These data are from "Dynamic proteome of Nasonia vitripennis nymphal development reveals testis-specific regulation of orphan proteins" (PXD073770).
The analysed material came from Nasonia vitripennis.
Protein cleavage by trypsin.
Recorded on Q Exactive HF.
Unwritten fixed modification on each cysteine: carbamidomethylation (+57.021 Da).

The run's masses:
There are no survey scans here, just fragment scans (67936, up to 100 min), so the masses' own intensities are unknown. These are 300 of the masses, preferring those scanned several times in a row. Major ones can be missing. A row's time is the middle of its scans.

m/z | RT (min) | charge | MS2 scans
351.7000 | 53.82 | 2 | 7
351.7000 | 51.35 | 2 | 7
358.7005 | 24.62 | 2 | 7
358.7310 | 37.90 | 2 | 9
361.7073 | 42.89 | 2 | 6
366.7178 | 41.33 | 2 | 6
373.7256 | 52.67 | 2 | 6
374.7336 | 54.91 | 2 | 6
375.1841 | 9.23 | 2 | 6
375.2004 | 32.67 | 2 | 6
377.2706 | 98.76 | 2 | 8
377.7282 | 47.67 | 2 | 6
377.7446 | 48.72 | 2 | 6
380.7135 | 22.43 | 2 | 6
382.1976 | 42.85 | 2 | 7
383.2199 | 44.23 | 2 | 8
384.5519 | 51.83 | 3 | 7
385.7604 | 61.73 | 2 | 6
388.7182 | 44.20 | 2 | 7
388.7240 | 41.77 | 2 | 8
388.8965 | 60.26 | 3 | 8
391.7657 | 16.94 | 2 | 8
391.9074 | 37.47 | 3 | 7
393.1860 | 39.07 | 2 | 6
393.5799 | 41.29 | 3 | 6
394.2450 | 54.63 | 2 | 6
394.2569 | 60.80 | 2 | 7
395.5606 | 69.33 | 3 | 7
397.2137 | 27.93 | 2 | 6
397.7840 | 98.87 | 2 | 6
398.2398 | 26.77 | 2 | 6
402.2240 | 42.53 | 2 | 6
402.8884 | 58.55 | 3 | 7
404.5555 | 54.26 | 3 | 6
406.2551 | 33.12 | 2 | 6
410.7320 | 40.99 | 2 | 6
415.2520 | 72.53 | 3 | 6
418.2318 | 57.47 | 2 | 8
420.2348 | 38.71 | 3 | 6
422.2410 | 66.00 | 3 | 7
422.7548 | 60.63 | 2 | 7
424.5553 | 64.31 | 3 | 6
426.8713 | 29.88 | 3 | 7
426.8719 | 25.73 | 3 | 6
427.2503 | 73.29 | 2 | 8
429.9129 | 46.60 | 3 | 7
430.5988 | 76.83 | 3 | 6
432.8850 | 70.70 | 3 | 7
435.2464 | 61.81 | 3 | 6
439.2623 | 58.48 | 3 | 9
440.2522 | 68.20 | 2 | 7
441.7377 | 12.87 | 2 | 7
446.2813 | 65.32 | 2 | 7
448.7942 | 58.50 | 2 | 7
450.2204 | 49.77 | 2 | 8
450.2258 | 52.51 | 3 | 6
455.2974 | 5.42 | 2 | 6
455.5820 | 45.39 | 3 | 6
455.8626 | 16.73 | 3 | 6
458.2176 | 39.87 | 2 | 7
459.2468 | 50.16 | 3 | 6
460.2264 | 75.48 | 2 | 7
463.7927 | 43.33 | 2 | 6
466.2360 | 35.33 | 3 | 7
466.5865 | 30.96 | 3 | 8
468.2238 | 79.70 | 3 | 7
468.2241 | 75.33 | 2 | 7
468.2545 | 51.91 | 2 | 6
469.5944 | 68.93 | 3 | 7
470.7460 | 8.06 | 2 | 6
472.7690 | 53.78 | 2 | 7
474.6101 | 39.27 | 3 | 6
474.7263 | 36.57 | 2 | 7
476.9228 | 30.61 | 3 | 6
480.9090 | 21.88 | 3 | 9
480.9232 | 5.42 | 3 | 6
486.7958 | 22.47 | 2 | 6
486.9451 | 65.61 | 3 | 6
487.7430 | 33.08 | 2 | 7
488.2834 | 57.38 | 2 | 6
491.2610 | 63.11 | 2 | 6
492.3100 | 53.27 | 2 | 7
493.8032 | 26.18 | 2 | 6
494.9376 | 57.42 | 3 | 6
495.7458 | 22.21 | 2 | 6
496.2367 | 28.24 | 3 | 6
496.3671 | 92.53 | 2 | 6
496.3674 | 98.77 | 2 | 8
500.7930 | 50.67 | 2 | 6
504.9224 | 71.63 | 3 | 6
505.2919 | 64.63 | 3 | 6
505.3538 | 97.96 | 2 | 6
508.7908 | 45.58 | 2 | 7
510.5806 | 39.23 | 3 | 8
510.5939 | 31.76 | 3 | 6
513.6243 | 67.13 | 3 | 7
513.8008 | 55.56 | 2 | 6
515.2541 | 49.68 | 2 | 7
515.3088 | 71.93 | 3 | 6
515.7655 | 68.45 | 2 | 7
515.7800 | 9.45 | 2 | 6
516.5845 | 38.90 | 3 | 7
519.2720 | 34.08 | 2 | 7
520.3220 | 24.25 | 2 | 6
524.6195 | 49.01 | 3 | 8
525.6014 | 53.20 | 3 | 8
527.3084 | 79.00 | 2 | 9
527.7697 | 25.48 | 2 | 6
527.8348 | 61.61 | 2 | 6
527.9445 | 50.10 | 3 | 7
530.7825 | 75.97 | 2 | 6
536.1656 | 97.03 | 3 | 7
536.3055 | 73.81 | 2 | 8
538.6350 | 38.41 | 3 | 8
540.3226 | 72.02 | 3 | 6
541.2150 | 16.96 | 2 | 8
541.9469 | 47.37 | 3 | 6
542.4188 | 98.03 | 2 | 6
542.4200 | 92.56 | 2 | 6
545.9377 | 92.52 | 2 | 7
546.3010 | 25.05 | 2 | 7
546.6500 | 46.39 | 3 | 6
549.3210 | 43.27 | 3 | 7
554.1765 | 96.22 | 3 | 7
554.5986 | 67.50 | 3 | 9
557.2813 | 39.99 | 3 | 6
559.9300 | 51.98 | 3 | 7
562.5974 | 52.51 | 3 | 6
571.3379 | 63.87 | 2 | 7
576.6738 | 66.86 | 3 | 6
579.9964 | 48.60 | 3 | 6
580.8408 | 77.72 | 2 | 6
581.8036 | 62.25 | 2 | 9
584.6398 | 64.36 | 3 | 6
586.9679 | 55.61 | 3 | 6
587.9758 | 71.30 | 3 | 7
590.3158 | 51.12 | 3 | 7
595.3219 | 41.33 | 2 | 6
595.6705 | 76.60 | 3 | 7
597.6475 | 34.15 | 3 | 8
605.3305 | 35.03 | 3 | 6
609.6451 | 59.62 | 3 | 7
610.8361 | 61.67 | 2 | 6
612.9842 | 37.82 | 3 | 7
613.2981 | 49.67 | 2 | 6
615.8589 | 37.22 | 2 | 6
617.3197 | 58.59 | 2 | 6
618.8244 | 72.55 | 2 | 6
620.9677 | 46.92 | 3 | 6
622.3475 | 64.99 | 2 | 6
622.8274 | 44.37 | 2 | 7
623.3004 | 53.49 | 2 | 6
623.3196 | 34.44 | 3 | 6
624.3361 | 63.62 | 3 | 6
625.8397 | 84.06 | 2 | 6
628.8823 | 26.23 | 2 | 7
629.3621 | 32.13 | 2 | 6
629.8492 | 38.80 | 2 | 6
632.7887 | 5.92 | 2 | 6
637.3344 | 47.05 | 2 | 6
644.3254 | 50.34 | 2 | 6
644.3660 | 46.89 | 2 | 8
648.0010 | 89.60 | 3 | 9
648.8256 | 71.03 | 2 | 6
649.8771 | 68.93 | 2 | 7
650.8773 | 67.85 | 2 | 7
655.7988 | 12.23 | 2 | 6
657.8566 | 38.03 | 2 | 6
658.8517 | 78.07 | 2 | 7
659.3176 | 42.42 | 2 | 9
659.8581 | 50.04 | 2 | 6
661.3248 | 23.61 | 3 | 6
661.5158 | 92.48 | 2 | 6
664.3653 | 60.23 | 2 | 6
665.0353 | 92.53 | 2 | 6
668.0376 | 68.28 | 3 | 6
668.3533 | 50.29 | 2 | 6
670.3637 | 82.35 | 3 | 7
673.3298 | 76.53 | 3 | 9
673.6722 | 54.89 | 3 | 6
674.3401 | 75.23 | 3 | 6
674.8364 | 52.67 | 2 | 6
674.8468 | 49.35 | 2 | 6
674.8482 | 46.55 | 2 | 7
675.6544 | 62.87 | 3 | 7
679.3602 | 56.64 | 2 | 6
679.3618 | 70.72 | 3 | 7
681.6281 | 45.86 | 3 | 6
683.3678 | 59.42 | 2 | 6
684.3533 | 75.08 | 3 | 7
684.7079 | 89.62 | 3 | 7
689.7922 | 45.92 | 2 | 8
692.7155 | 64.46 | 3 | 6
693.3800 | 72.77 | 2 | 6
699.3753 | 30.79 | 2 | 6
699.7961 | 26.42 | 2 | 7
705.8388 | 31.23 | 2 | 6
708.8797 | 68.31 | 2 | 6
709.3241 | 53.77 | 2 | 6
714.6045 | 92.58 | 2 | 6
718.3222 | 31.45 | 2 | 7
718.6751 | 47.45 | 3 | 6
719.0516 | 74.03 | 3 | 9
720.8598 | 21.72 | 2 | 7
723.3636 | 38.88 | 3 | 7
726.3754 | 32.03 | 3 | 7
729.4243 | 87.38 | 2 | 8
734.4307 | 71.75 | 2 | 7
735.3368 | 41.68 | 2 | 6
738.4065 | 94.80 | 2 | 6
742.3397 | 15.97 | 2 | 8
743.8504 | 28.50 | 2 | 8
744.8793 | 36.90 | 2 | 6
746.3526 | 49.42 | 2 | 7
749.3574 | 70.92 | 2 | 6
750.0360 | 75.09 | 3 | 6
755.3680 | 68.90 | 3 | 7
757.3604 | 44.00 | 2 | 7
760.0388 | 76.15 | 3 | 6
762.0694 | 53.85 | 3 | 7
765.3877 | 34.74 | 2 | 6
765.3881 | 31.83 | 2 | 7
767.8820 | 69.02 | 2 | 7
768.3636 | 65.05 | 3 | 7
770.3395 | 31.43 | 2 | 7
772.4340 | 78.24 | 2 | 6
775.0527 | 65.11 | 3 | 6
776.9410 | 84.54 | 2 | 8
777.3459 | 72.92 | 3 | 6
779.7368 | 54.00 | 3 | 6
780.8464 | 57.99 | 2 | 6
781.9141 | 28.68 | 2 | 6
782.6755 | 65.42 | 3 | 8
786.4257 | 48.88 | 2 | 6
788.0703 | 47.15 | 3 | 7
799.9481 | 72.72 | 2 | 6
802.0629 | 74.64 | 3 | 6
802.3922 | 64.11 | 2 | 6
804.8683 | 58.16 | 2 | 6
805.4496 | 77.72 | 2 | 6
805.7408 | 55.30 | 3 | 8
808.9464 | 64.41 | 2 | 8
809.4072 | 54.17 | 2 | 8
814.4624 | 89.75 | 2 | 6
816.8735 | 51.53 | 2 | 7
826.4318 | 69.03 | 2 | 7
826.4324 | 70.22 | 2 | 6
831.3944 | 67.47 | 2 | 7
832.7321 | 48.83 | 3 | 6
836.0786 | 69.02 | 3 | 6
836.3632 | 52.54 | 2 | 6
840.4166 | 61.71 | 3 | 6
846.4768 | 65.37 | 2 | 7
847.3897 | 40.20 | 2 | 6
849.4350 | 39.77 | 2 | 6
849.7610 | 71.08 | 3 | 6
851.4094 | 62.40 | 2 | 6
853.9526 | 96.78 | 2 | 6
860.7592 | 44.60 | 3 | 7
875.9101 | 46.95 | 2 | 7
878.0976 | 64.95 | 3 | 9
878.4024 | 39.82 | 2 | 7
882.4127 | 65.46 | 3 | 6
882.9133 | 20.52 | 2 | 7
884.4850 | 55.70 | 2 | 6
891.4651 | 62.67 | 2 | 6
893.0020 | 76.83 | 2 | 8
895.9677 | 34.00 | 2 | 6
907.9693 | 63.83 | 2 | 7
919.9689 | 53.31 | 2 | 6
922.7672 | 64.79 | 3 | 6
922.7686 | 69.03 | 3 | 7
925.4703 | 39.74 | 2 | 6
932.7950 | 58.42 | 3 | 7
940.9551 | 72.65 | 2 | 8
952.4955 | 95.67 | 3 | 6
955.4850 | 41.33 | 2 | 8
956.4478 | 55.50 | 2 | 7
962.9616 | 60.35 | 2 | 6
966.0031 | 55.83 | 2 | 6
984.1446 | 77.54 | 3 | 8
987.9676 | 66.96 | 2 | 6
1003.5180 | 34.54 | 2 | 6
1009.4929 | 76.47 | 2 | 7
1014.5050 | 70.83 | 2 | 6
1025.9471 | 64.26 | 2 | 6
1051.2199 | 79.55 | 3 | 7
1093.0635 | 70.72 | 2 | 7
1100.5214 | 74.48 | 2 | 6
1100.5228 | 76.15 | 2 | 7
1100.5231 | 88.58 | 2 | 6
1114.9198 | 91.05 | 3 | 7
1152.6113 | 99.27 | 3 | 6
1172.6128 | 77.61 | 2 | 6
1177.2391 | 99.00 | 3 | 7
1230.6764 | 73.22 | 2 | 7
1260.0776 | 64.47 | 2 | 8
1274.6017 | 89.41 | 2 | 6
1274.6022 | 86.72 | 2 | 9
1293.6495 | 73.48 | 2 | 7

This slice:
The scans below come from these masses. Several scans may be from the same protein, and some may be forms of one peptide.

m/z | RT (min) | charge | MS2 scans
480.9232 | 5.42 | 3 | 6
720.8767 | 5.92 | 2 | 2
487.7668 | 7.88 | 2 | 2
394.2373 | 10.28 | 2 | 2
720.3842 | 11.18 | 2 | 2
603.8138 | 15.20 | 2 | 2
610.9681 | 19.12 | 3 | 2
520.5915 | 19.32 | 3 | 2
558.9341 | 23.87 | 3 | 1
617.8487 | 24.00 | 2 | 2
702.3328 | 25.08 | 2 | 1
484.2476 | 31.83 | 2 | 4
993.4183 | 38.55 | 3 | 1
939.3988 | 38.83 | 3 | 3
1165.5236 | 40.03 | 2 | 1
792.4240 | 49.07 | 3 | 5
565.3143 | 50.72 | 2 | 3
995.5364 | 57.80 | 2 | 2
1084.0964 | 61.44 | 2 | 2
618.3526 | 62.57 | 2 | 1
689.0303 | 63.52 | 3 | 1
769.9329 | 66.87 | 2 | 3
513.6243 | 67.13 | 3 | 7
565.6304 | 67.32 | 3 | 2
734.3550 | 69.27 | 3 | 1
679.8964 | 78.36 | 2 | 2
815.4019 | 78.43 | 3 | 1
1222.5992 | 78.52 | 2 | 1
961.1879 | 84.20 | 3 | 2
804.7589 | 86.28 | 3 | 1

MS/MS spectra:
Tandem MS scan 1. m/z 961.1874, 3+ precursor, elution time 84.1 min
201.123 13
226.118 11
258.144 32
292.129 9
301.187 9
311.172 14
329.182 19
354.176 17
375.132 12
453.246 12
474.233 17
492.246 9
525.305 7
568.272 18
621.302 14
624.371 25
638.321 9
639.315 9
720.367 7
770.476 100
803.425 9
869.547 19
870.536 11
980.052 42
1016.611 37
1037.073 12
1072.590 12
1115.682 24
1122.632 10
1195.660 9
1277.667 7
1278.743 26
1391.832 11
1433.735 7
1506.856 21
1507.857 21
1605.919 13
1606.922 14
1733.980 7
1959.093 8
Assignment: SLGAYFVANPQQVDLYVFVPGKELVK, 99%
Peaks accounted for: 770.476 (y7); 869.547 (y8); 1016.611 (y9); 1115.682 (y10); 1278.743 (y11); 1391.832 (y12); 1506.856 (y13); 1605.919 (y14); 1733.980 (y15); 1959.093 (y17); 980.052 (y17^2); 1037.073 (y18^2); 1072.590 (y19^2); 1195.660 (y21^2); 201.123 (b2); 258.144 (b3); 329.182 (b4); 492.246 (b5); 639.315 (b6); 311.172 (b4-H2O); 474.233 (b5-H2O); 621.302 (b6-H2O); 720.367 (b7-H2O); 301.187 (a4); 226.118 (internal PQ); 292.129 (internal GAY); 354.176 (internal PQQ); 453.246 (internal PQQV); 525.305 (internal PGKEL); 568.272 (internal PQQVD); 624.371 (internal PGKELV); 1507.857 (y13 isotope); 1606.922 (y14 isotope)

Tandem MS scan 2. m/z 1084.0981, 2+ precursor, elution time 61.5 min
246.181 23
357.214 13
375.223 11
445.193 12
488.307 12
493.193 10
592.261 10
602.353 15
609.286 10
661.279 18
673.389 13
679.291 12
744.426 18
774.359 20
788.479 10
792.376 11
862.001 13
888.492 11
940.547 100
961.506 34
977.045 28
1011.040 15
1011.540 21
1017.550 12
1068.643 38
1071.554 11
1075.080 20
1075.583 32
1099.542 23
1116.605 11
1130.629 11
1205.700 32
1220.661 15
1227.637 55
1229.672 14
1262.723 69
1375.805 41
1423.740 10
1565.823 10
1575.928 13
Assignment: VDTEFSILGHKPVAANLEVK, 90%
Peaks accounted for: 246.181 (y2); 375.223 (y3); 488.307 (y4); 602.353 (y5); 673.389 (y6); 744.426 (y7); 940.547 (y9); 1068.643 (y10); 1205.700 (y11); 1262.723 (y12); 1375.805 (y13); 1575.928 (y15); 862.001 (y16^2); 977.045 (y18^2); 445.193 (b4); 592.261 (b5); 679.291 (b6); 792.376 (b7); 1099.542 (b10); 1227.637 (b11); 1565.823 (b15); 961.506 (b18^2); 1011.040 (b19^2); 357.214 (y3-H2O); 661.279 (b6-H2O); 1071.554 (a10); 1075.080 (precursor-H2O^2); 1075.583 (precursor-NH3^2); 493.193 (internal DTEF); 1011.540 (b19^2 isotope)

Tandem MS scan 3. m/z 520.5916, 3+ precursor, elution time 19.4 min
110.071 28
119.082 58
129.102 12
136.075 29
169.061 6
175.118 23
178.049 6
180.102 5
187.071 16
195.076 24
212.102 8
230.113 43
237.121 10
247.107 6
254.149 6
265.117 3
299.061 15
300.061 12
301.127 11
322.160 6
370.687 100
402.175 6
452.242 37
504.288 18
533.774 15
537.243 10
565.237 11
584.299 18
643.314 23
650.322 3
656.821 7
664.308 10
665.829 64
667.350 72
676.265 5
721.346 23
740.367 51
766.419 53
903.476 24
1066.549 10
Assignment: TQYTYHVYSNKR, 99%
Peaks accounted for: 175.118 (y1); 504.288 (y4); 667.350 (y5); 766.419 (y6); 903.476 (y7); 452.242 (y7^2); 1066.549 (y8); 533.774 (y8^2); 584.299 (y9^2); 665.829 (y10^2); 230.113 (b2); 650.322 (y5-NH3); 656.821 (y10-H2O^2); 721.346 (y11-NH3^2); 212.102 (b2-H2O); 237.121 (internal YT-CO); 247.107 (internal YT-H2O); 265.117 (internal YT); 301.127 (internal YH); 402.175 (internal TYH); 565.237 (internal YTYH); 110.071 (Imm-H); 136.075 (Imm-Y)

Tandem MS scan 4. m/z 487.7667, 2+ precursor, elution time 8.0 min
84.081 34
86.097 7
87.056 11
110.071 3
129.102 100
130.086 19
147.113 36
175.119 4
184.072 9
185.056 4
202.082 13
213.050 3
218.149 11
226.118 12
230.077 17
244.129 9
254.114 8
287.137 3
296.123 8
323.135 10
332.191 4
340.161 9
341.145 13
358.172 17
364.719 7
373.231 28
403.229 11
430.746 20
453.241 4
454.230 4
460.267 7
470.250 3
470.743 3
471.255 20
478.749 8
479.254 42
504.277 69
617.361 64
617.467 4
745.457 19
Assignment: NDKITANAK, 99%
Peaks accounted for: 147.113 (y1); 218.149 (y2); 332.191 (y3); 403.229 (y4); 504.277 (y5); 617.361 (y6); 745.457 (y7); 373.231 (y7^2); 430.746 (y8^2); 230.077 (b2); 358.172 (b3); 471.255 (b4); 129.102 (y1-H2O); 130.086 (y1-NH3); 244.129 (y5-NH3^2); 364.719 (y7-NH3^2); 213.050 (b2-NH3); 340.161 (b3-H2O); 341.145 (b3-NH3); 453.241 (b4-H2O); 454.230 (b4-NH3); 87.056 (a1); 202.082 (a2); 479.254 (precursor-NH3^2); 287.137 (internal TAN); 84.081 (Imm-K-NH3); 86.097 (Imm-L/I)

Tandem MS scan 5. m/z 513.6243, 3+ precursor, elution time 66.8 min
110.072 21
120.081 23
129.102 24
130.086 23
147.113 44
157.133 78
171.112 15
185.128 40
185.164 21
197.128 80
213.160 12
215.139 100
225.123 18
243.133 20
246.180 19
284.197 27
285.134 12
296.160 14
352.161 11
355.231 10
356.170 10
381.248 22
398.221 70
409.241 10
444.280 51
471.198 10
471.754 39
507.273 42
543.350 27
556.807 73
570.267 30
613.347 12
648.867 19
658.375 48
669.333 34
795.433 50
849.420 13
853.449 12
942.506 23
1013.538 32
Assignment: ELAIVAFHDVPTVK, 99%
Peaks accounted for: 147.113 (y1); 246.180 (y2); 444.280 (y4); 543.350 (y5); 658.375 (y6); 795.433 (y7); 398.221 (y7^2); 942.506 (y8); 471.754 (y8^2); 1013.538 (y9); 507.273 (y9^2); 556.807 (y10^2); 613.347 (y11^2); 648.867 (y12^2); 243.133 (b2); 129.102 (y1-H2O); 130.086 (y1-NH3); 225.123 (b2-H2O); 296.160 (b3-H2O); 409.241 (b4-H2O); 215.139 (a2); 157.133 (internal LA-CO); 171.112 (internal VA); 185.128 (internal LA); 185.164 (internal IV-CO); 197.128 (internal VP); 213.160 (internal IV); 284.197 (internal AIV); 285.134 (internal FH); 352.161 (internal HDV); 355.231 (internal AIVA); 356.170 (internal AFH); 471.198 (internal AFHD); 110.072 (Imm-H); 120.081 (Imm-F)

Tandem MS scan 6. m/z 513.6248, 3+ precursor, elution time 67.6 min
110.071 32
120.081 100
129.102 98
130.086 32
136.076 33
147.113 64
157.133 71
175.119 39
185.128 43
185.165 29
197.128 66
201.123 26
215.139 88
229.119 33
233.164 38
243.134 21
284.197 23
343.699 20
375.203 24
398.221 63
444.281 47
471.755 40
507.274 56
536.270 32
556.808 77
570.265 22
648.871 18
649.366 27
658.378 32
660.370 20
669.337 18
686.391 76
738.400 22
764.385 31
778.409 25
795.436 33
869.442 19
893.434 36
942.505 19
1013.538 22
The same precursor as scan 5. The peaks in common include that scan's y7, y7^2, y8, y8^2, y9, y9^2, y10^2 and y12^2.
Assignment: ELAIVAFHDVPTVK, 99%
Peaks accounted for: 147.113 (y1); 444.281 (y4); 658.378 (y6); 795.436 (y7); 398.221 (y7^2); 942.505 (y8); 471.755 (y8^2); 1013.538 (y9); 507.274 (y9^2); 556.808 (y10^2); 648.871 (y12^2); 243.134 (b2); 129.102 (y1-H2O); 130.086 (y1-NH3); 778.409 (y7-NH3); 215.139 (a2); 157.133 (internal LA-CO); 185.128 (internal LA); 197.128 (internal VP); 201.123 (internal TV); 284.197 (internal AIV); 110.071 (Imm-H); 120.081 (Imm-F)

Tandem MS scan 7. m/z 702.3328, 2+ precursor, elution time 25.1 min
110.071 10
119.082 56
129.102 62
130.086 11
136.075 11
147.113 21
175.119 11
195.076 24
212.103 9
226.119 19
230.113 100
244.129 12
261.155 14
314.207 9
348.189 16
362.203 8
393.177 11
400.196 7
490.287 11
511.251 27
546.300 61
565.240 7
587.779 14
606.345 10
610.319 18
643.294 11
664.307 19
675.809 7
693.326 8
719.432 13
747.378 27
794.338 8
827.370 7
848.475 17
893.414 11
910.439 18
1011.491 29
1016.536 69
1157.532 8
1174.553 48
Against scan 3, this peptide measures about 156.10 Da lighter. The peaks in common include scan 3's b2. Shifted by that mass: scan 3's y4 to 348.189 (y3 here), y5 to 511.251 (y4 here), y6 to 610.319 (y5 here), y7 to 747.378 (y6 here), y8 to 910.439 (y7 here).
Assignment: TQYTYHVYSNK, 99%
Peaks accounted for: 147.113 (y1); 261.155 (y2); 348.189 (y3); 511.251 (y4); 610.319 (y5); 747.378 (y6); 910.439 (y7); 1011.491 (y8); 1174.553 (y9); 587.779 (y9^2); 230.113 (b2); 393.177 (b3); 893.414 (b7); 129.102 (y1-H2O); 130.086 (y1-NH3); 244.129 (y2-NH3); 1157.532 (y9-NH3); 643.294 (y10-NH3^2); 212.103 (b2-H2O); 693.326 (precursor-H2O^2); 400.196 (internal YHV); 565.240 (internal YTYH); 110.071 (Imm-H); 136.075 (Imm-Y)

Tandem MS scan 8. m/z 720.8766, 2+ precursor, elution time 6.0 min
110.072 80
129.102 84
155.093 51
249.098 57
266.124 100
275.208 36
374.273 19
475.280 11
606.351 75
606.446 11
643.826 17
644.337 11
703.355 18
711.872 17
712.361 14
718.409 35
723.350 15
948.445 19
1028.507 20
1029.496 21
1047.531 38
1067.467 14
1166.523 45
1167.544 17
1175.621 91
Assignment: HQKVDDTNEVKK, 99%
Peaks accounted for: 275.208 (y2); 374.273 (y3); 718.409 (y6); 948.445 (y8); 1047.531 (y9); 1175.621 (y10); 266.124 (b2); 723.350 (b6); 1067.467 (b9); 1166.523 (b10); 129.102 (y1-H2O); 643.826 (y11-NH3^2); 249.098 (b2-NH3); 475.280 (b4-H2O); 711.872 (precursor-H2O^2); 712.361 (precursor-NH3^2); 110.072 (Imm-H)

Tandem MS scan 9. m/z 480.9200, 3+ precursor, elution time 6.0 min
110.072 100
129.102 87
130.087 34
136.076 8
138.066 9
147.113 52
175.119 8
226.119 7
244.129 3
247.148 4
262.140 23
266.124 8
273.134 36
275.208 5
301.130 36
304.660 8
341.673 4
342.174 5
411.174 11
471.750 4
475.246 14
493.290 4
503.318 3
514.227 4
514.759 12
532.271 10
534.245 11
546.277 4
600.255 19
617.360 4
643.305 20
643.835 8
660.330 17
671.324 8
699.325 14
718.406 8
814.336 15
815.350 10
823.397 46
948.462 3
Same neutral mass as scan 8, in a different charge state and at about the same time. Shared peaks include scan 8's b2, y2, y6 and y8.
Assignment: HQKVDDTNEVKK, 99%
Peaks accounted for: 147.113 (y1); 275.208 (y2); 503.318 (y4); 617.360 (y5); 718.406 (y6); 948.462 (y8); 266.124 (b2); 493.290 (b4); 247.148 (b4^2); 304.660 (b5^2); 534.245 (b9^2); 129.102 (y1-H2O); 130.087 (y1-NH3); 643.835 (y11-NH3^2); 475.246 (precursor-NH3^3); 110.072 (Imm-H)
Probably co-isolated: HYQGNVDK [z=2] - 262.140 (y2); 301.130 (b2); 532.271 (y5); 600.255 (b5); 660.330 (y6); 699.325 (b6); 823.397 (y7)

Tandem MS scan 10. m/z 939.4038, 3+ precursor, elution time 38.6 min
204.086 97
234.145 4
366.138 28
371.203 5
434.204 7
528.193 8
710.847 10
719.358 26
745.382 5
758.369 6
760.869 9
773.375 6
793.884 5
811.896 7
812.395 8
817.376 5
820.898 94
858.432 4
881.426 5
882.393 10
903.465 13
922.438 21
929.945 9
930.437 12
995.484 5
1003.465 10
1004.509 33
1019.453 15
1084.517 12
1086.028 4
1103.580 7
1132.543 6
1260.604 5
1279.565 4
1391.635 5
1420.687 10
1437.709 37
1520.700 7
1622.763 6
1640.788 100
Assignment: GYN(+1378.48)VTGTFNIHSK, 90%
Peaks accounted for: 234.145 (y2); 371.203 (y3); 903.465 (y8); 1004.509 (y9); 1103.580 (y10); 434.204 (b4); 204.086 (ox HexNAc); 366.138 (ox HexHexNAc); 528.193 (ox Hex2HexNAc); 719.358 (Y0^2); 820.898 (Y1^2); 922.438 (Y2^2); 1003.465 (Y3^2); 1437.709 (Y0); 1640.788 (Y1)

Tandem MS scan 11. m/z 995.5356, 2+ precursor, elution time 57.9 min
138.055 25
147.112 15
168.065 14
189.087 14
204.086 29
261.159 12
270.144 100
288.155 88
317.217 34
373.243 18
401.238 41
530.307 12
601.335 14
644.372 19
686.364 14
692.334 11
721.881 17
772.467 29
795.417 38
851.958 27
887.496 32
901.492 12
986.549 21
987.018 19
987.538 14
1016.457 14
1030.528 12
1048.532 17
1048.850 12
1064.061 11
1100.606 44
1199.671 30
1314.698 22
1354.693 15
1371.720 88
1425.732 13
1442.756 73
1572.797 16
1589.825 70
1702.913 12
Assignment: TSVIFAGDVNVDKNNVGIK, 99%
Peaks accounted for: 147.112 (y1); 317.217 (y3); 644.372 (y6); 772.467 (y7); 887.496 (y8); 1100.606 (y10); 1199.671 (y11); 1314.698 (y12); 1371.720 (y13); 686.364 (y13^2); 1442.756 (y14); 721.881 (y14^2); 1589.825 (y15); 795.417 (y15^2); 1702.913 (y16); 851.958 (y16^2); 901.492 (y17^2); 189.087 (b2); 288.155 (b3); 401.238 (b4); 1354.693 (y13-NH3); 1425.732 (y14-NH3); 1572.797 (y15-NH3); 270.144 (b3-H2O); 601.335 (b6-H2O); 373.243 (a4); 987.018 (precursor-NH3^2); 261.159 (internal IF)

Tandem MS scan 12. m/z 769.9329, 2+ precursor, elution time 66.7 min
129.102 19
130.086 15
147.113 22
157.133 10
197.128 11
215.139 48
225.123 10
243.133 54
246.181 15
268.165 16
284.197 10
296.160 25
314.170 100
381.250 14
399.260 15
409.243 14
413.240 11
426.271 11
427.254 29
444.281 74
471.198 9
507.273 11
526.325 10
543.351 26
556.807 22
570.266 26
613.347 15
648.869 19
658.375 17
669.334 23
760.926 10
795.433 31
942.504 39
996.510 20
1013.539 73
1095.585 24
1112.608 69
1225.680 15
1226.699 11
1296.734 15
Same neutral mass as scan 5, in a different charge state and at about the same time. Shared peaks include that scan's y6, y7, y8, y9, y9^2, y10^2, y11^2 and y12^2.
Assignment: ELAIVAFHDVPTVK, 99%
Peaks accounted for: 147.113 (y1); 246.181 (y2); 444.281 (y4); 543.351 (y5); 658.375 (y6); 795.433 (y7); 942.504 (y8); 1013.539 (y9); 507.273 (y9^2); 1112.608 (y10); 556.807 (y10^2); 1225.680 (y11); 613.347 (y11^2); 1296.734 (y12); 648.869 (y12^2); 243.133 (b2); 314.170 (b3); 427.254 (b4); 526.325 (b5); 996.510 (b9); 1095.585 (b10); 129.102 (y1-H2O); 130.086 (y1-NH3); 426.271 (y4-H2O); 225.123 (b2-H2O); 296.160 (b3-H2O); 409.243 (b4-H2O); 215.139 (a2); 399.260 (a4); 760.926 (precursor-H2O^2); 197.128 (internal VP); 284.197 (internal AIV); 471.198 (internal AFHD)

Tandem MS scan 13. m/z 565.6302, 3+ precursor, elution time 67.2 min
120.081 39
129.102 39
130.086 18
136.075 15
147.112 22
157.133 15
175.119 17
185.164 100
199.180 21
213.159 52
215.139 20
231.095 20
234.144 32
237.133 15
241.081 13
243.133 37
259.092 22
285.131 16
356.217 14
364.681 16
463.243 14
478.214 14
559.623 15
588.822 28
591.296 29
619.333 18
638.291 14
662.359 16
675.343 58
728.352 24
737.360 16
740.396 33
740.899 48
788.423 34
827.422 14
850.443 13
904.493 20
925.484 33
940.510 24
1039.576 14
Assignment: EELFHVLVHLDESK, 99%
Peaks accounted for: 147.112 (y1); 234.144 (y2); 478.214 (y4); 591.296 (y5); 728.352 (y6); 364.681 (y6^2); 827.422 (y7); 940.510 (y8); 1039.576 (y9); 588.822 (y10^2); 662.359 (y11^2); 259.092 (b2); 129.102 (y1-H2O); 130.086 (y1-NH3); 241.081 (b2-H2O); 638.291 (b5-H2O); 737.360 (b6-H2O); 850.443 (b7-H2O); 231.095 (a2); 559.623 (precursor-H2O^3); 120.081 (Imm-F)

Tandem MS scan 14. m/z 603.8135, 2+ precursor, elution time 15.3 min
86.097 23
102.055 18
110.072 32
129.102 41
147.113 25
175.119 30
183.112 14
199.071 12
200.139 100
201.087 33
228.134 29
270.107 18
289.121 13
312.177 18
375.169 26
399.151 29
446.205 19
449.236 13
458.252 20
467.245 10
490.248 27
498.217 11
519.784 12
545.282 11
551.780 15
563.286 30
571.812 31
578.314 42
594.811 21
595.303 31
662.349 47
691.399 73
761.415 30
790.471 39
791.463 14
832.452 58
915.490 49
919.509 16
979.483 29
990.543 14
Assignment: NIM(+15.99)AVVNHHR, 99%
Peaks accounted for: 175.119 (y1); 312.177 (y2); 449.236 (y3); 662.349 (y5); 761.415 (y6); 832.452 (y7); 979.483 (y8); 490.248 (y8^2); 228.134 (b2); 375.169 (b3); 446.205 (b4); 915.490 (y8-CH4SO); 458.252 (y8-CH4SO^2); 200.139 (a2); 571.812 (precursor-CH4SO^2); 594.811 (precursor-H2O^2); 595.303 (precursor-NH3^2); 86.097 (Imm-L/I); 110.072 (Imm-H)
Probably co-isolated: ESAEVISDTKK [z=2] - 147.113 (y1); 578.314 (y5); 691.399 (y6); 790.471 (y7); 919.509 (y8); 990.543 (y9)

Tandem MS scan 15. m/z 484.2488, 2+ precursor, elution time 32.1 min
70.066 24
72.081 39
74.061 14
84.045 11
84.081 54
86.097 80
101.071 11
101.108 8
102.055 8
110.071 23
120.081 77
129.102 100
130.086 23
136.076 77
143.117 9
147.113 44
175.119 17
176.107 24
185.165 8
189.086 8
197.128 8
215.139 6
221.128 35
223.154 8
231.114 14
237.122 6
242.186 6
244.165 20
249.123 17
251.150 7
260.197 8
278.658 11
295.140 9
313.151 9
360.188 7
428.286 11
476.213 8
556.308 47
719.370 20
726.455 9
Assignment: FTYPSQPK, 99%
Peaks accounted for: 147.113 (y1); 244.165 (y2); 556.308 (y5); 278.658 (y5^2); 719.370 (y6); 360.188 (y6^2); 249.123 (b2); 129.102 (y1-H2O); 130.086 (y1-NH3); 231.114 (b2-H2O); 221.128 (a2); 295.140 (internal PSQ-H2O); 313.151 (internal PSQ); 476.213 (internal YPSQ); 70.066 (Imm-P); 74.061 (Imm-T); 84.045 (Imm-Q-NH3); 84.081 (Imm-K-NH3); 101.071 (Imm-Q); 101.108 (Imm-K); 120.081 (Imm-F); 136.076 (Imm-Y)

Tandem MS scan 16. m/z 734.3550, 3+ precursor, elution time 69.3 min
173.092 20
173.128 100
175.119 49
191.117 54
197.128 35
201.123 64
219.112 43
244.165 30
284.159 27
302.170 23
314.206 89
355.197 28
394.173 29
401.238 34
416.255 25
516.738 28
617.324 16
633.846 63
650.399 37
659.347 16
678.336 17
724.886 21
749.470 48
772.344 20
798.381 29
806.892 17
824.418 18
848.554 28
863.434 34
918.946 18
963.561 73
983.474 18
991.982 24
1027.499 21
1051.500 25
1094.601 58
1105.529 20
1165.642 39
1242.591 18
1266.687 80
Assignment: FAEQLQELHEQLNNICSK, 90%
Peaks accounted for: 394.173 (y3); 1105.529 (y9); 1242.591 (y10); 678.336 (y11^2); 806.892 (y13^2); 863.434 (y14^2); 991.982 (y16^2); 1027.499 (y17^2); 219.112 (b2); 798.381 (y13-NH3^2); 918.946 (y15-NH3^2); 983.474 (y16-NH3^2); 191.117 (a2)
Probably co-isolated: TVTAMDVVYALKR [z=2] - 175.119 (y1); 201.123 (b2); 302.170 (b3); 650.399 (y5); 749.470 (y6); 963.561 (y8); 1094.601 (y9); 1165.642 (y10); 1266.687 (y11)

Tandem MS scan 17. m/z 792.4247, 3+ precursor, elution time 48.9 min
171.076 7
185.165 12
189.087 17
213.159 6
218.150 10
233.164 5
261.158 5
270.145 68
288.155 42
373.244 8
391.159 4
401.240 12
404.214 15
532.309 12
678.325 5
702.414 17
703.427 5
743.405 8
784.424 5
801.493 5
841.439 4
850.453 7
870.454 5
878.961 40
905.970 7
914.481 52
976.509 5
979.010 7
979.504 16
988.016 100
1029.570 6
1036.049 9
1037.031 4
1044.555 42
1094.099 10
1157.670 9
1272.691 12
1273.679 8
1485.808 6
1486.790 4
Against scan 11, the neutral mass is about 385.20 Da heavier. Recurring here: that scan's b2, b3 and b4. Moved by the same mass: that scan's y1 to 532.309 (y5 here), y3 to 702.414 (y7 here), y6 to 1029.570 (y10 here), y7 to 1157.670 (y11 here), y8 to 1272.691 (y12 here).
Assignment: TSVIFAGDVNVDKNNVGIKGEAK, 99%
Peaks accounted for: 218.150 (y2); 404.214 (y4); 532.309 (y5); 702.414 (y7); 1029.570 (y10); 1157.670 (y11); 1272.691 (y12); 1485.808 (y14); 743.405 (y14^2); 850.453 (y16^2); 878.961 (y17^2); 914.481 (y18^2); 988.016 (y19^2); 1044.555 (y20^2); 1094.099 (y21^2); 189.087 (b2); 288.155 (b3); 401.240 (b4); 784.424 (y15-NH3^2); 870.454 (y17-NH3^2); 905.970 (y18-NH3^2); 979.010 (y19-H2O^2); 979.504 (y19-NH3^2); 1036.049 (y20-NH3^2); 171.076 (b2-H2O); 270.145 (b3-H2O); 373.244 (a4); 185.165 (internal VI-CO); 213.159 (internal VI); 233.164 (internal IF-CO); 261.158 (internal IF); 391.159 (internal FAGD)

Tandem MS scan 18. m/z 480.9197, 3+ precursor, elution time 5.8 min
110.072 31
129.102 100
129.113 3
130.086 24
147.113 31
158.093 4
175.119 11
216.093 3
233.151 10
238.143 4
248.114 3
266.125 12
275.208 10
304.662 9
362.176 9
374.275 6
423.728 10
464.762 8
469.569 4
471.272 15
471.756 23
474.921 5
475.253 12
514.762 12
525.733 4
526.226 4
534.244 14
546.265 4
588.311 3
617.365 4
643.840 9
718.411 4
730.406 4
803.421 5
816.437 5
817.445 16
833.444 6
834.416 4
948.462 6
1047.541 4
The same precursor as scan 9 and at about the same time. The peaks in common include scan 9's b2, b5^2, b9^2, y1, y2, y5, y6 and y8.
Assignment: HQKVDDTNEVKK, 99%
Peaks accounted for: 147.113 (y1); 275.208 (y2); 374.275 (y3); 617.365 (y5); 718.411 (y6); 833.444 (y7); 948.462 (y8); 1047.541 (y9); 588.311 (y10^2); 266.125 (b2); 304.662 (b5^2); 362.176 (b6^2); 534.244 (b9^2); 129.102 (y1-H2O); 130.086 (y1-NH3); 643.840 (y11-NH3^2); 248.114 (b2-H2O); 238.143 (b4-H2O^2); 525.733 (b9-NH3^2); 474.921 (precursor-H2O^3); 475.253 (precursor-NH3^3); 110.072 (Imm-H)

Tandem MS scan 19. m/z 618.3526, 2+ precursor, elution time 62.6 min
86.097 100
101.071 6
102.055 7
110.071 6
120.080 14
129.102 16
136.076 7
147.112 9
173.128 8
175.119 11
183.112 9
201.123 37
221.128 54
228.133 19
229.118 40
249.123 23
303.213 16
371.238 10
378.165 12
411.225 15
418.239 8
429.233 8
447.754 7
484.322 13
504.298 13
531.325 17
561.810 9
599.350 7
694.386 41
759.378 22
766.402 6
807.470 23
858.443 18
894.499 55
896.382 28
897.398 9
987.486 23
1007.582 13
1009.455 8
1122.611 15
Assignment: IDISLYLDRK, 99%
Peaks accounted for: 147.112 (y1); 303.213 (y2); 418.239 (y3); 531.325 (y4); 694.386 (y5); 807.470 (y6); 894.499 (y7); 447.754 (y7^2); 1007.582 (y8); 504.298 (y8^2); 1122.611 (y9); 561.810 (y9^2); 229.118 (b2); 429.233 (b4); 129.102 (y1-H2O); 411.225 (b4-H2O); 201.123 (a2); 86.097 (Imm-L/I); 136.076 (Imm-Y)

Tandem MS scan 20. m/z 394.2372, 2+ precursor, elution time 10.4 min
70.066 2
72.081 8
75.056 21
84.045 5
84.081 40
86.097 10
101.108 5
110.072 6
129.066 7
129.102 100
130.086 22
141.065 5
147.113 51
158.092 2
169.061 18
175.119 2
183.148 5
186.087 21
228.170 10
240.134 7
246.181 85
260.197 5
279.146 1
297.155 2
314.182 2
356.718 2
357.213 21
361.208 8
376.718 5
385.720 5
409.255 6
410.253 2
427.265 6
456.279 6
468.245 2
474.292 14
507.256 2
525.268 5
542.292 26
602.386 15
Assignment: GQKLDVK, 99%
Peaks accounted for: 147.113 (y1); 246.181 (y2); 361.208 (y3); 474.292 (y4); 602.386 (y5); 186.087 (b2); 314.182 (b3); 427.265 (b4); 542.292 (b5); 129.102 (y1-H2O); 130.086 (y1-NH3); 228.170 (y2-H2O); 456.279 (y4-H2O); 356.718 (y6-H2O^2); 357.213 (y6-NH3^2); 169.061 (b2-NH3); 297.155 (b3-NH3); 409.255 (b4-H2O); 525.268 (b5-NH3); 158.092 (a2); 385.720 (precursor-NH3^2); 72.081 (Imm-V); 84.045 (Imm-Q-NH3); 84.081 (Imm-K-NH3); 86.097 (Imm-L/I); 101.108 (Imm-K)

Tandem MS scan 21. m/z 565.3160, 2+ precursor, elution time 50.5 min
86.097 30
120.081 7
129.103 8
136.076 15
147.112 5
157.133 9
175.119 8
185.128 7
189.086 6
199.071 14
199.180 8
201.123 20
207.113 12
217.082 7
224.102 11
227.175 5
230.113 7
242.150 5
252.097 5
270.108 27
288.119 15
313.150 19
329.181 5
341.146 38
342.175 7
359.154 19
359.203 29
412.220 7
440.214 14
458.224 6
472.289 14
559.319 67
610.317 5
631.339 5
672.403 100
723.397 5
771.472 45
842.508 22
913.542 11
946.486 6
Assignment: ESAAVLSLPSR, 99%
Peaks accounted for: 175.119 (y1); 359.203 (y3); 472.289 (y4); 559.319 (y5); 672.403 (y6); 771.472 (y7); 842.508 (y8); 913.542 (y9); 217.082 (b2); 288.119 (b3); 359.154 (b4); 458.224 (b5); 342.175 (y3-NH3); 199.071 (b2-H2O); 270.108 (b3-H2O); 341.146 (b4-H2O); 440.214 (b5-H2O); 189.086 (a2); 201.123 (internal LS); 230.113 (internal SAA); 242.150 (internal AAV); 329.181 (internal SAAV); 86.097 (Imm-L/I)

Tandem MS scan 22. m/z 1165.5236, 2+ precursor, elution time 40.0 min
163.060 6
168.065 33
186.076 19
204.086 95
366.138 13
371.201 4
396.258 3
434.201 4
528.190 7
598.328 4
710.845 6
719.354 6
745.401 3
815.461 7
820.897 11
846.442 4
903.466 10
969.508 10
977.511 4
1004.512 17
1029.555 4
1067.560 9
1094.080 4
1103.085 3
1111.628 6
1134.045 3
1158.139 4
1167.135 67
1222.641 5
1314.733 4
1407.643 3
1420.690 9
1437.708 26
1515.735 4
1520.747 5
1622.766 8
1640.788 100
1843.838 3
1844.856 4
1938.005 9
Assignment: GYN(+892.32)VTGTFNIHSK, 90%
Peaks accounted for: 371.201 (y3); 598.328 (y5); 745.401 (y6); 846.442 (y7); 903.466 (y8); 1004.512 (y9); 434.201 (b4); 168.065 (ox HexNAc-2H2O); 186.076 (ox HexNAc-H2O); 204.086 (ox HexNAc); 366.138 (ox HexHexNAc); 528.190 (ox Hex2HexNAc); 719.354 (Y0^2); 820.897 (Y1^2); 1437.708 (Y0); 1640.788 (Y1)

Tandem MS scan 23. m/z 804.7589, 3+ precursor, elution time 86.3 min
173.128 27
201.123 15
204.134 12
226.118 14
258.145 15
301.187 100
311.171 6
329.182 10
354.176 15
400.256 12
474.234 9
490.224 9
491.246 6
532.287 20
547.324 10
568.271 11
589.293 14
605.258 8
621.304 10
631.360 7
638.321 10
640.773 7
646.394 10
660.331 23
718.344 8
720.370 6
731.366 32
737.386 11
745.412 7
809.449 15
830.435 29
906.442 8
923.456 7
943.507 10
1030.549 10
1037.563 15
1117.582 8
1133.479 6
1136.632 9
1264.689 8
Against scan 1, this peptide measures about 469.29 Da lighter. Shared peaks include scan 1's b2, b3 and b4. Shifted by that mass: that scan's y7 to 301.187 (y3 here), y8 to 400.256 (y4 here), y9 to 547.324 (y5 here), y10 to 646.394 (y6 here), y11 to 809.449 (y7 here).
Assignment: SLGAYFVANPQQVDLYVFVPGK, 99%
Peaks accounted for: 204.134 (y2); 301.187 (y3); 400.256 (y4); 547.324 (y5); 646.394 (y6); 809.449 (y7); 1037.563 (y9); 1136.632 (y10); 1264.689 (y11); 745.412 (y13^2); 201.123 (b2); 258.145 (b3); 329.182 (b4); 923.456 (b9); 311.171 (b4-H2O); 474.234 (b5-H2O); 621.304 (b6-H2O); 720.370 (b7-H2O); 906.442 (b9-NH3); 173.128 (a2); 226.118 (internal PQ); 354.176 (internal PQQ); 491.246 (internal VDLY); 568.271 (internal PQQVD)

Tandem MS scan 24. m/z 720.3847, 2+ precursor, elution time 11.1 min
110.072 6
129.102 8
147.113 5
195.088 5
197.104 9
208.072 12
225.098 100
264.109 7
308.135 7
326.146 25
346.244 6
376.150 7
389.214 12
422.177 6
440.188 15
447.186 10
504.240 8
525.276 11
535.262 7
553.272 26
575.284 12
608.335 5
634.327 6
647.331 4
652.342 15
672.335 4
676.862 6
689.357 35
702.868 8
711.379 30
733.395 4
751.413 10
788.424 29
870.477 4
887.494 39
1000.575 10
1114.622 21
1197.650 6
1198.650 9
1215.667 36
Assignment: SHTNIVVGKDNQK, 99%
Peaks accounted for: 147.113 (y1); 389.214 (y3); 504.240 (y4); 689.357 (y6); 788.424 (y7); 887.494 (y8); 1000.575 (y9); 1114.622 (y10); 1215.667 (y11); 608.335 (y11^2); 676.862 (y12^2); 225.098 (b2); 326.146 (b3); 440.188 (b4); 553.272 (b5); 652.342 (b6); 751.413 (b7); 647.331 (b12^2); 129.102 (y1-H2O); 672.335 (y6-NH3); 1197.650 (y11-H2O); 1198.650 (y11-NH3); 308.135 (b3-H2O); 422.177 (b4-H2O); 535.262 (b5-H2O); 634.327 (b6-H2O); 733.395 (b7-H2O); 197.104 (a2); 525.276 (a5); 711.379 (precursor-H2O^2); 110.072 (Imm-H)

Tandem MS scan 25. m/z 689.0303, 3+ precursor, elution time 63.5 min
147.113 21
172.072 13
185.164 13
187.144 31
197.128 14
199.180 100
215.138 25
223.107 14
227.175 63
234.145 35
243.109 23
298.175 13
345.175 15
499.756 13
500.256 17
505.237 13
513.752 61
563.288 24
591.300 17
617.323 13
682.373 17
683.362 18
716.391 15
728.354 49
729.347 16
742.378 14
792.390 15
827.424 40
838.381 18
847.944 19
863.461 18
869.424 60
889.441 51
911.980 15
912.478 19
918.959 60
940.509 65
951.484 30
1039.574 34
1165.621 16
Compared with scan 13, this peptide measures about 370.20 Da heavier. The peaks in common include scan 13's y1, y2, y5, y6, y7, y8 and y9.
Assignment: NGAKEELFHVLVHLDESK, 99%
Peaks accounted for: 147.113 (y1); 234.145 (y2); 591.300 (y5); 728.354 (y6); 827.424 (y7); 940.509 (y8); 1039.574 (y9); 847.944 (y14^2); 911.980 (y15^2); 172.072 (b2); 243.109 (b3); 742.378 (b7); 889.441 (b8); 513.752 (b9^2); 563.288 (b10^2); 345.175 (y3-H2O); 505.237 (b9-NH3^2); 951.484 (b17-NH3^2); 683.362 (precursor-NH3^3); 912.478 (y15^2 isotope)

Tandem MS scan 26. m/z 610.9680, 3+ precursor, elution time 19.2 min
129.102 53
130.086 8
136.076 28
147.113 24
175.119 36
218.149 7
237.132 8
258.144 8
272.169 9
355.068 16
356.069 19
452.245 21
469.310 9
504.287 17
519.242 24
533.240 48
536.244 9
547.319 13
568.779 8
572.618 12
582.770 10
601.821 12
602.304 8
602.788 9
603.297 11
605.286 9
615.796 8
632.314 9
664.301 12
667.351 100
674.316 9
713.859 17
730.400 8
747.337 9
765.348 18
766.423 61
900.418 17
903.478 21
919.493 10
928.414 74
Compared with scan 3, this peptide measures about 271.13 Da heavier. Shared peaks include scan 3's y1, y4, y5, y6, y7 and y7^2.
Assignment: DRTQYTYHVYSNKR, 99%
Peaks accounted for: 175.119 (y1); 504.287 (y4); 667.351 (y5); 766.423 (y6); 903.478 (y7); 452.245 (y7^2); 664.301 (b5); 765.348 (b6); 928.414 (b7); 533.240 (b8^2); 582.770 (b9^2); 747.337 (b6-H2O); 900.418 (a7); 605.286 (precursor-NH3^3); 237.132 (internal HV); 136.076 (Imm-Y)

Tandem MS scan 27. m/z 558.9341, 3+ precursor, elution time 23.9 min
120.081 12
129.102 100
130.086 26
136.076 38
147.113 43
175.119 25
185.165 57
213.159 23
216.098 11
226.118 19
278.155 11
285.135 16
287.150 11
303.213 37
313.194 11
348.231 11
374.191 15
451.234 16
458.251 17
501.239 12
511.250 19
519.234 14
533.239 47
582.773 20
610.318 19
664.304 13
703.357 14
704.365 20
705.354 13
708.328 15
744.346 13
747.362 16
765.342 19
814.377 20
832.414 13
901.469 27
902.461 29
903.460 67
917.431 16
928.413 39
Against scan 26, the neutral mass is about 156.10 Da lighter. Recurring here: that scan's b5, b6, b7, b8^2 and b9^2. Moved by the same mass, divided by the ion's charge: that scan's y5 to 511.250 (y4 here), y6 to 610.318 (y5 here), y7^2 to 374.191 (y6^2 here).
Assignment: DRTQYTYHVYSNK, 99%
Peaks accounted for: 147.113 (y1); 511.250 (y4); 610.318 (y5); 374.191 (y6^2); 501.239 (b4); 664.304 (b5); 765.342 (b6); 928.413 (b7); 533.239 (b8^2); 582.773 (b9^2); 129.102 (y1-H2O); 130.086 (y1-NH3); 136.076 (Imm-Y)

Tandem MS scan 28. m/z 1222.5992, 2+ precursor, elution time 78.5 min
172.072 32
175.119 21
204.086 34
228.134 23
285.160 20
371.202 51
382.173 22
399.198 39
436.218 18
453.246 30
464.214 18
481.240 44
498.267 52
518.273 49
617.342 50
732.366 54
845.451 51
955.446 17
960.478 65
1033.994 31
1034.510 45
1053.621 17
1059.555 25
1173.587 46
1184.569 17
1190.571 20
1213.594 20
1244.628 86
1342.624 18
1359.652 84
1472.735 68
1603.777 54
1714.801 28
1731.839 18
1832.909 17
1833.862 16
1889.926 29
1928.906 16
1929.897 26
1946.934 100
Assignment: GNLNVGGTQMLDANVDIDVFHSK, 99%
Peaks accounted for: 371.202 (y3); 518.273 (y4); 617.342 (y5); 732.366 (y6); 845.451 (y7); 960.478 (y8); 1059.555 (y9); 1173.587 (y10); 1244.628 (y11); 1359.652 (y12); 1472.735 (y13); 1603.777 (y14); 1731.839 (y15); 1889.926 (y17); 1946.934 (y18); 172.072 (b2); 399.198 (b4); 498.267 (b5); 1342.624 (y12-NH3); 1714.801 (y15-NH3); 1928.906 (y18-H2O); 1929.897 (y18-NH3); 382.173 (b4-NH3); 481.240 (b5-NH3); 1213.594 (precursor-H2O^2); 228.134 (internal NL)

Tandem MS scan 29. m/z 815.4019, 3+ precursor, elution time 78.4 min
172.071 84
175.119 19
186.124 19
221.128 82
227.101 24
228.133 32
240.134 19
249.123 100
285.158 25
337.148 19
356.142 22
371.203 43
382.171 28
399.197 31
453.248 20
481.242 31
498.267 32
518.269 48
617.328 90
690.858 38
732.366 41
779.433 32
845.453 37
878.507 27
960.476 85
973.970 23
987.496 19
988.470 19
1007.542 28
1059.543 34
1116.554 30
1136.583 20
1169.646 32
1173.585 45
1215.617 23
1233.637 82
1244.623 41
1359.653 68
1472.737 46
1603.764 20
The same neutral mass as scan 28, at another charge and at about the same time. Shared peaks include scan 28's y7, y8, y9, y10, y11, y12, y13 and y14.
Assignment: GNLNVGGTQMLDANVDIDVFHSK, 99%
Peaks accounted for: 371.203 (y3); 518.269 (y4); 732.366 (y6); 845.453 (y7); 960.476 (y8); 1059.543 (y9); 1173.585 (y10); 1244.623 (y11); 1359.653 (y12); 1472.737 (y13); 1603.764 (y14); 973.970 (y18^2); 172.071 (b2); 285.158 (b3); 399.197 (b4); 498.267 (b5); 382.171 (b4-NH3); 481.242 (b5-NH3); 228.133 (internal NL)

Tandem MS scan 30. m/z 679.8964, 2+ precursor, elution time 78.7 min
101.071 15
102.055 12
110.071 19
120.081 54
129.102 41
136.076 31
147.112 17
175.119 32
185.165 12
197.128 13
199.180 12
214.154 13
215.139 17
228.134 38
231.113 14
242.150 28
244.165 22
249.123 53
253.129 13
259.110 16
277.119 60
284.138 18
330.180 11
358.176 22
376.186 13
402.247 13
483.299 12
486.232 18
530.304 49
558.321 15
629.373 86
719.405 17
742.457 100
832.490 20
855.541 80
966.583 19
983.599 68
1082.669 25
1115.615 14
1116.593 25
Assignment: EFVQLLVQQVR, 99%
Peaks accounted for: 175.119 (y1); 402.247 (y3); 530.304 (y4); 629.373 (y5); 742.457 (y6); 855.541 (y7); 983.599 (y8); 1082.669 (y9); 277.119 (b2); 376.186 (b3); 259.110 (b2-H2O); 358.176 (b3-H2O); 486.232 (b4-H2O); 102.055 (a1); 249.123 (a2); 214.154 (internal QL-CO); 228.134 (internal VQ); 242.150 (internal QL); 101.071 (Imm-Q); 120.081 (Imm-F)

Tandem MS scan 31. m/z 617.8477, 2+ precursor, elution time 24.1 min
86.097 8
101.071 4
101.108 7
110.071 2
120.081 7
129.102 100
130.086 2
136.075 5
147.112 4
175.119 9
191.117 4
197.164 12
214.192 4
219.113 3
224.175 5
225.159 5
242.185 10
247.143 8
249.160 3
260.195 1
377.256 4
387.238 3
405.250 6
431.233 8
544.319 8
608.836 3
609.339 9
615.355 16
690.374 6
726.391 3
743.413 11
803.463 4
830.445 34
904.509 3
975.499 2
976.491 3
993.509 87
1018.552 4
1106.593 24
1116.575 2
Assignment: KIYSQAINAAR, 99%
Peaks accounted for: 175.119 (y1); 431.233 (y4); 544.319 (y5); 615.355 (y6); 743.413 (y7); 830.445 (y8); 993.509 (y9); 1106.593 (y10); 242.185 (b2); 405.250 (b3); 726.391 (y7-NH3); 975.499 (y9-H2O); 976.491 (y9-NH3); 224.175 (b2-H2O); 225.159 (b2-NH3); 387.238 (b3-H2O); 101.108 (a1); 214.192 (a2); 377.256 (a3); 608.836 (precursor-H2O^2); 609.339 (precursor-NH3^2); 86.097 (Imm-L/I); 101.071 (Imm-Q); 136.075 (Imm-Y)

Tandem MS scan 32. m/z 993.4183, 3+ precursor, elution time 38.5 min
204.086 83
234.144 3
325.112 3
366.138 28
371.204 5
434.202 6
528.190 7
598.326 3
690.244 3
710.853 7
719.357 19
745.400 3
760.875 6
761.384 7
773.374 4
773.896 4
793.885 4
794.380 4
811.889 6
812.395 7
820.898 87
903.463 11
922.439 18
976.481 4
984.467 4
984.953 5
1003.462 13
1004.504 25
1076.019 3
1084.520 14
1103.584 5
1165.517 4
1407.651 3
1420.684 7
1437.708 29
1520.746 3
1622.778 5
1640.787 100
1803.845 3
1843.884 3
Assignment: GYN(+1540.53)VTGTFNIHSK, 90%
Peaks accounted for: 234.144 (y2); 371.204 (y3); 598.326 (y5); 745.400 (y6); 903.463 (y8); 1004.504 (y9); 1103.584 (y10); 434.202 (b4); 204.086 (ox HexNAc); 366.138 (ox HexHexNAc); 528.190 (ox Hex2HexNAc); 719.357 (Y0^2); 820.898 (Y1^2); 922.439 (Y2^2); 1003.462 (Y3^2); 1165.517 (Y5^2); 1437.708 (Y0); 1640.787 (Y1); 1843.884 (Y2)

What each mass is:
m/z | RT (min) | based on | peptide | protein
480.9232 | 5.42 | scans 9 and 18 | HQKVDDTNEVKK | Apolipophorins (A0A7M7G5E8)
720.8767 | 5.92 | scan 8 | HQKVDDTNEVKK | Apolipophorins (A0A7M7G5E8)
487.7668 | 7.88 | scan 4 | NDKITANAK | Apolipophorins (A0A7M7G5E8)
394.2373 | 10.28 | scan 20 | GQKLDVK | Apolipophorins (A0A7M7G5E8)
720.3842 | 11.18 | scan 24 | SHTNIVVGKDNQK | Apolipophorins (A0A7M7G5E8)
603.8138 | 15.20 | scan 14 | NIM(+15.99)AVVNHHR | Apolipophorins (A0A7M7G5E8)
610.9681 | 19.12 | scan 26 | DRTQYTYHVYSNKR | Apolipophorins (A0A7M7G5E8)
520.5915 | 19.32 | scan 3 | TQYTYHVYSNKR | Apolipophorins (A0A7M7G5E8)
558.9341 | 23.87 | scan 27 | DRTQYTYHVYSNK | Apolipophorins (A0A7M7G5E8)
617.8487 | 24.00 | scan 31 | KIYSQAINAAR | Apolipophorins (A0A7M7G5E8)
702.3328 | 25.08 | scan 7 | TQYTYHVYSNK | Apolipophorins (A0A7M7G5E8)
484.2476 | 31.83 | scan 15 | FTYPSQPK | Apolipophorins (A0A7M7G5E8)
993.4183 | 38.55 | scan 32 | GYN(+1540.53)VTGTFNIHSK | Apolipophorins (A0A7M7G5E8)
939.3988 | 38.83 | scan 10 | GYN(+1378.48)VTGTFNIHSK | Apolipophorins (A0A7M7G5E8)
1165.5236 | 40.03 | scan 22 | GYN(+892.32)VTGTFNIHSK | Apolipophorins (A0A7M7G5E8)
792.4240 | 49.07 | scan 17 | TSVIFAGDVNVDKNNVGIKGEAK | Apolipophorins (A0A7M7G5E8)
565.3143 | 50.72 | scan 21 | ESAAVLSLPSR | Apolipophorins (A0A7M7G5E8)
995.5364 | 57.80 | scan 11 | TSVIFAGDVNVDKNNVGIK | Apolipophorins (A0A7M7G5E8)
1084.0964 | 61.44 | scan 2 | VDTEFSILGHKPVAANLEVK | Apolipophorins (A0A7M7G5E8)
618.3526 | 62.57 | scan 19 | IDISLYLDRK | Apolipophorins (A0A7M7G5E8)
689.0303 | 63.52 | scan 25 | NGAKEELFHVLVHLDESK | Apolipophorins (A0A7M7G5E8)
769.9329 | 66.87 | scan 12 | ELAIVAFHDVPTVK | Apolipophorins (A0A7M7G5E8)
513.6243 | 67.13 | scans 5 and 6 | ELAIVAFHDVPTVK | Apolipophorins (A0A7M7G5E8)
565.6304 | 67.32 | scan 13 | EELFHVLVHLDESK | Apolipophorins (A0A7M7G5E8)
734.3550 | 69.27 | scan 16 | FAEQLQELHEQLNNICSK | Apolipophorins (A0A7M7G5E8)
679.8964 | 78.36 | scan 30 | EFVQLLVQQVR | Apolipophorins (A0A7M7G5E8)
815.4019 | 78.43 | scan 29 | GNLNVGGTQMLDANVDIDVFHSK | Apolipophorins (A0A7M7G5E8)
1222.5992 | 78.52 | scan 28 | GNLNVGGTQMLDANVDIDVFHSK | Apolipophorins (A0A7M7G5E8)
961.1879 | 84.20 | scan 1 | SLGAYFVANPQQVDLYVFVPGKELVK | Apolipophorins (A0A7M7G5E8)
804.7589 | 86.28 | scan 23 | SLGAYFVANPQQVDLYVFVPGK | Apolipophorins (A0A7M7G5E8)

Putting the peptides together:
- Scans 1, 2, 3, 4, 5, 6, 7, 8, 9, 10, 11, 12, 13, 14, 15, 16, 17, 18, 19, 20, 21, 22, 23, 24, 25, 26, 27, 28, 29, 30, 31 and 32: 25 peptides of Apolipophorins (100120378, A0A7M7G5E8). These scans cover residues 2133-2171, 2178-2187, 2194-2224, 2230-2261, 2270-2289, 2318-2376, 2416-2433, 2445-2454, 2542-2559, 2642-2652 and 2713-2734 of its 3385 residues.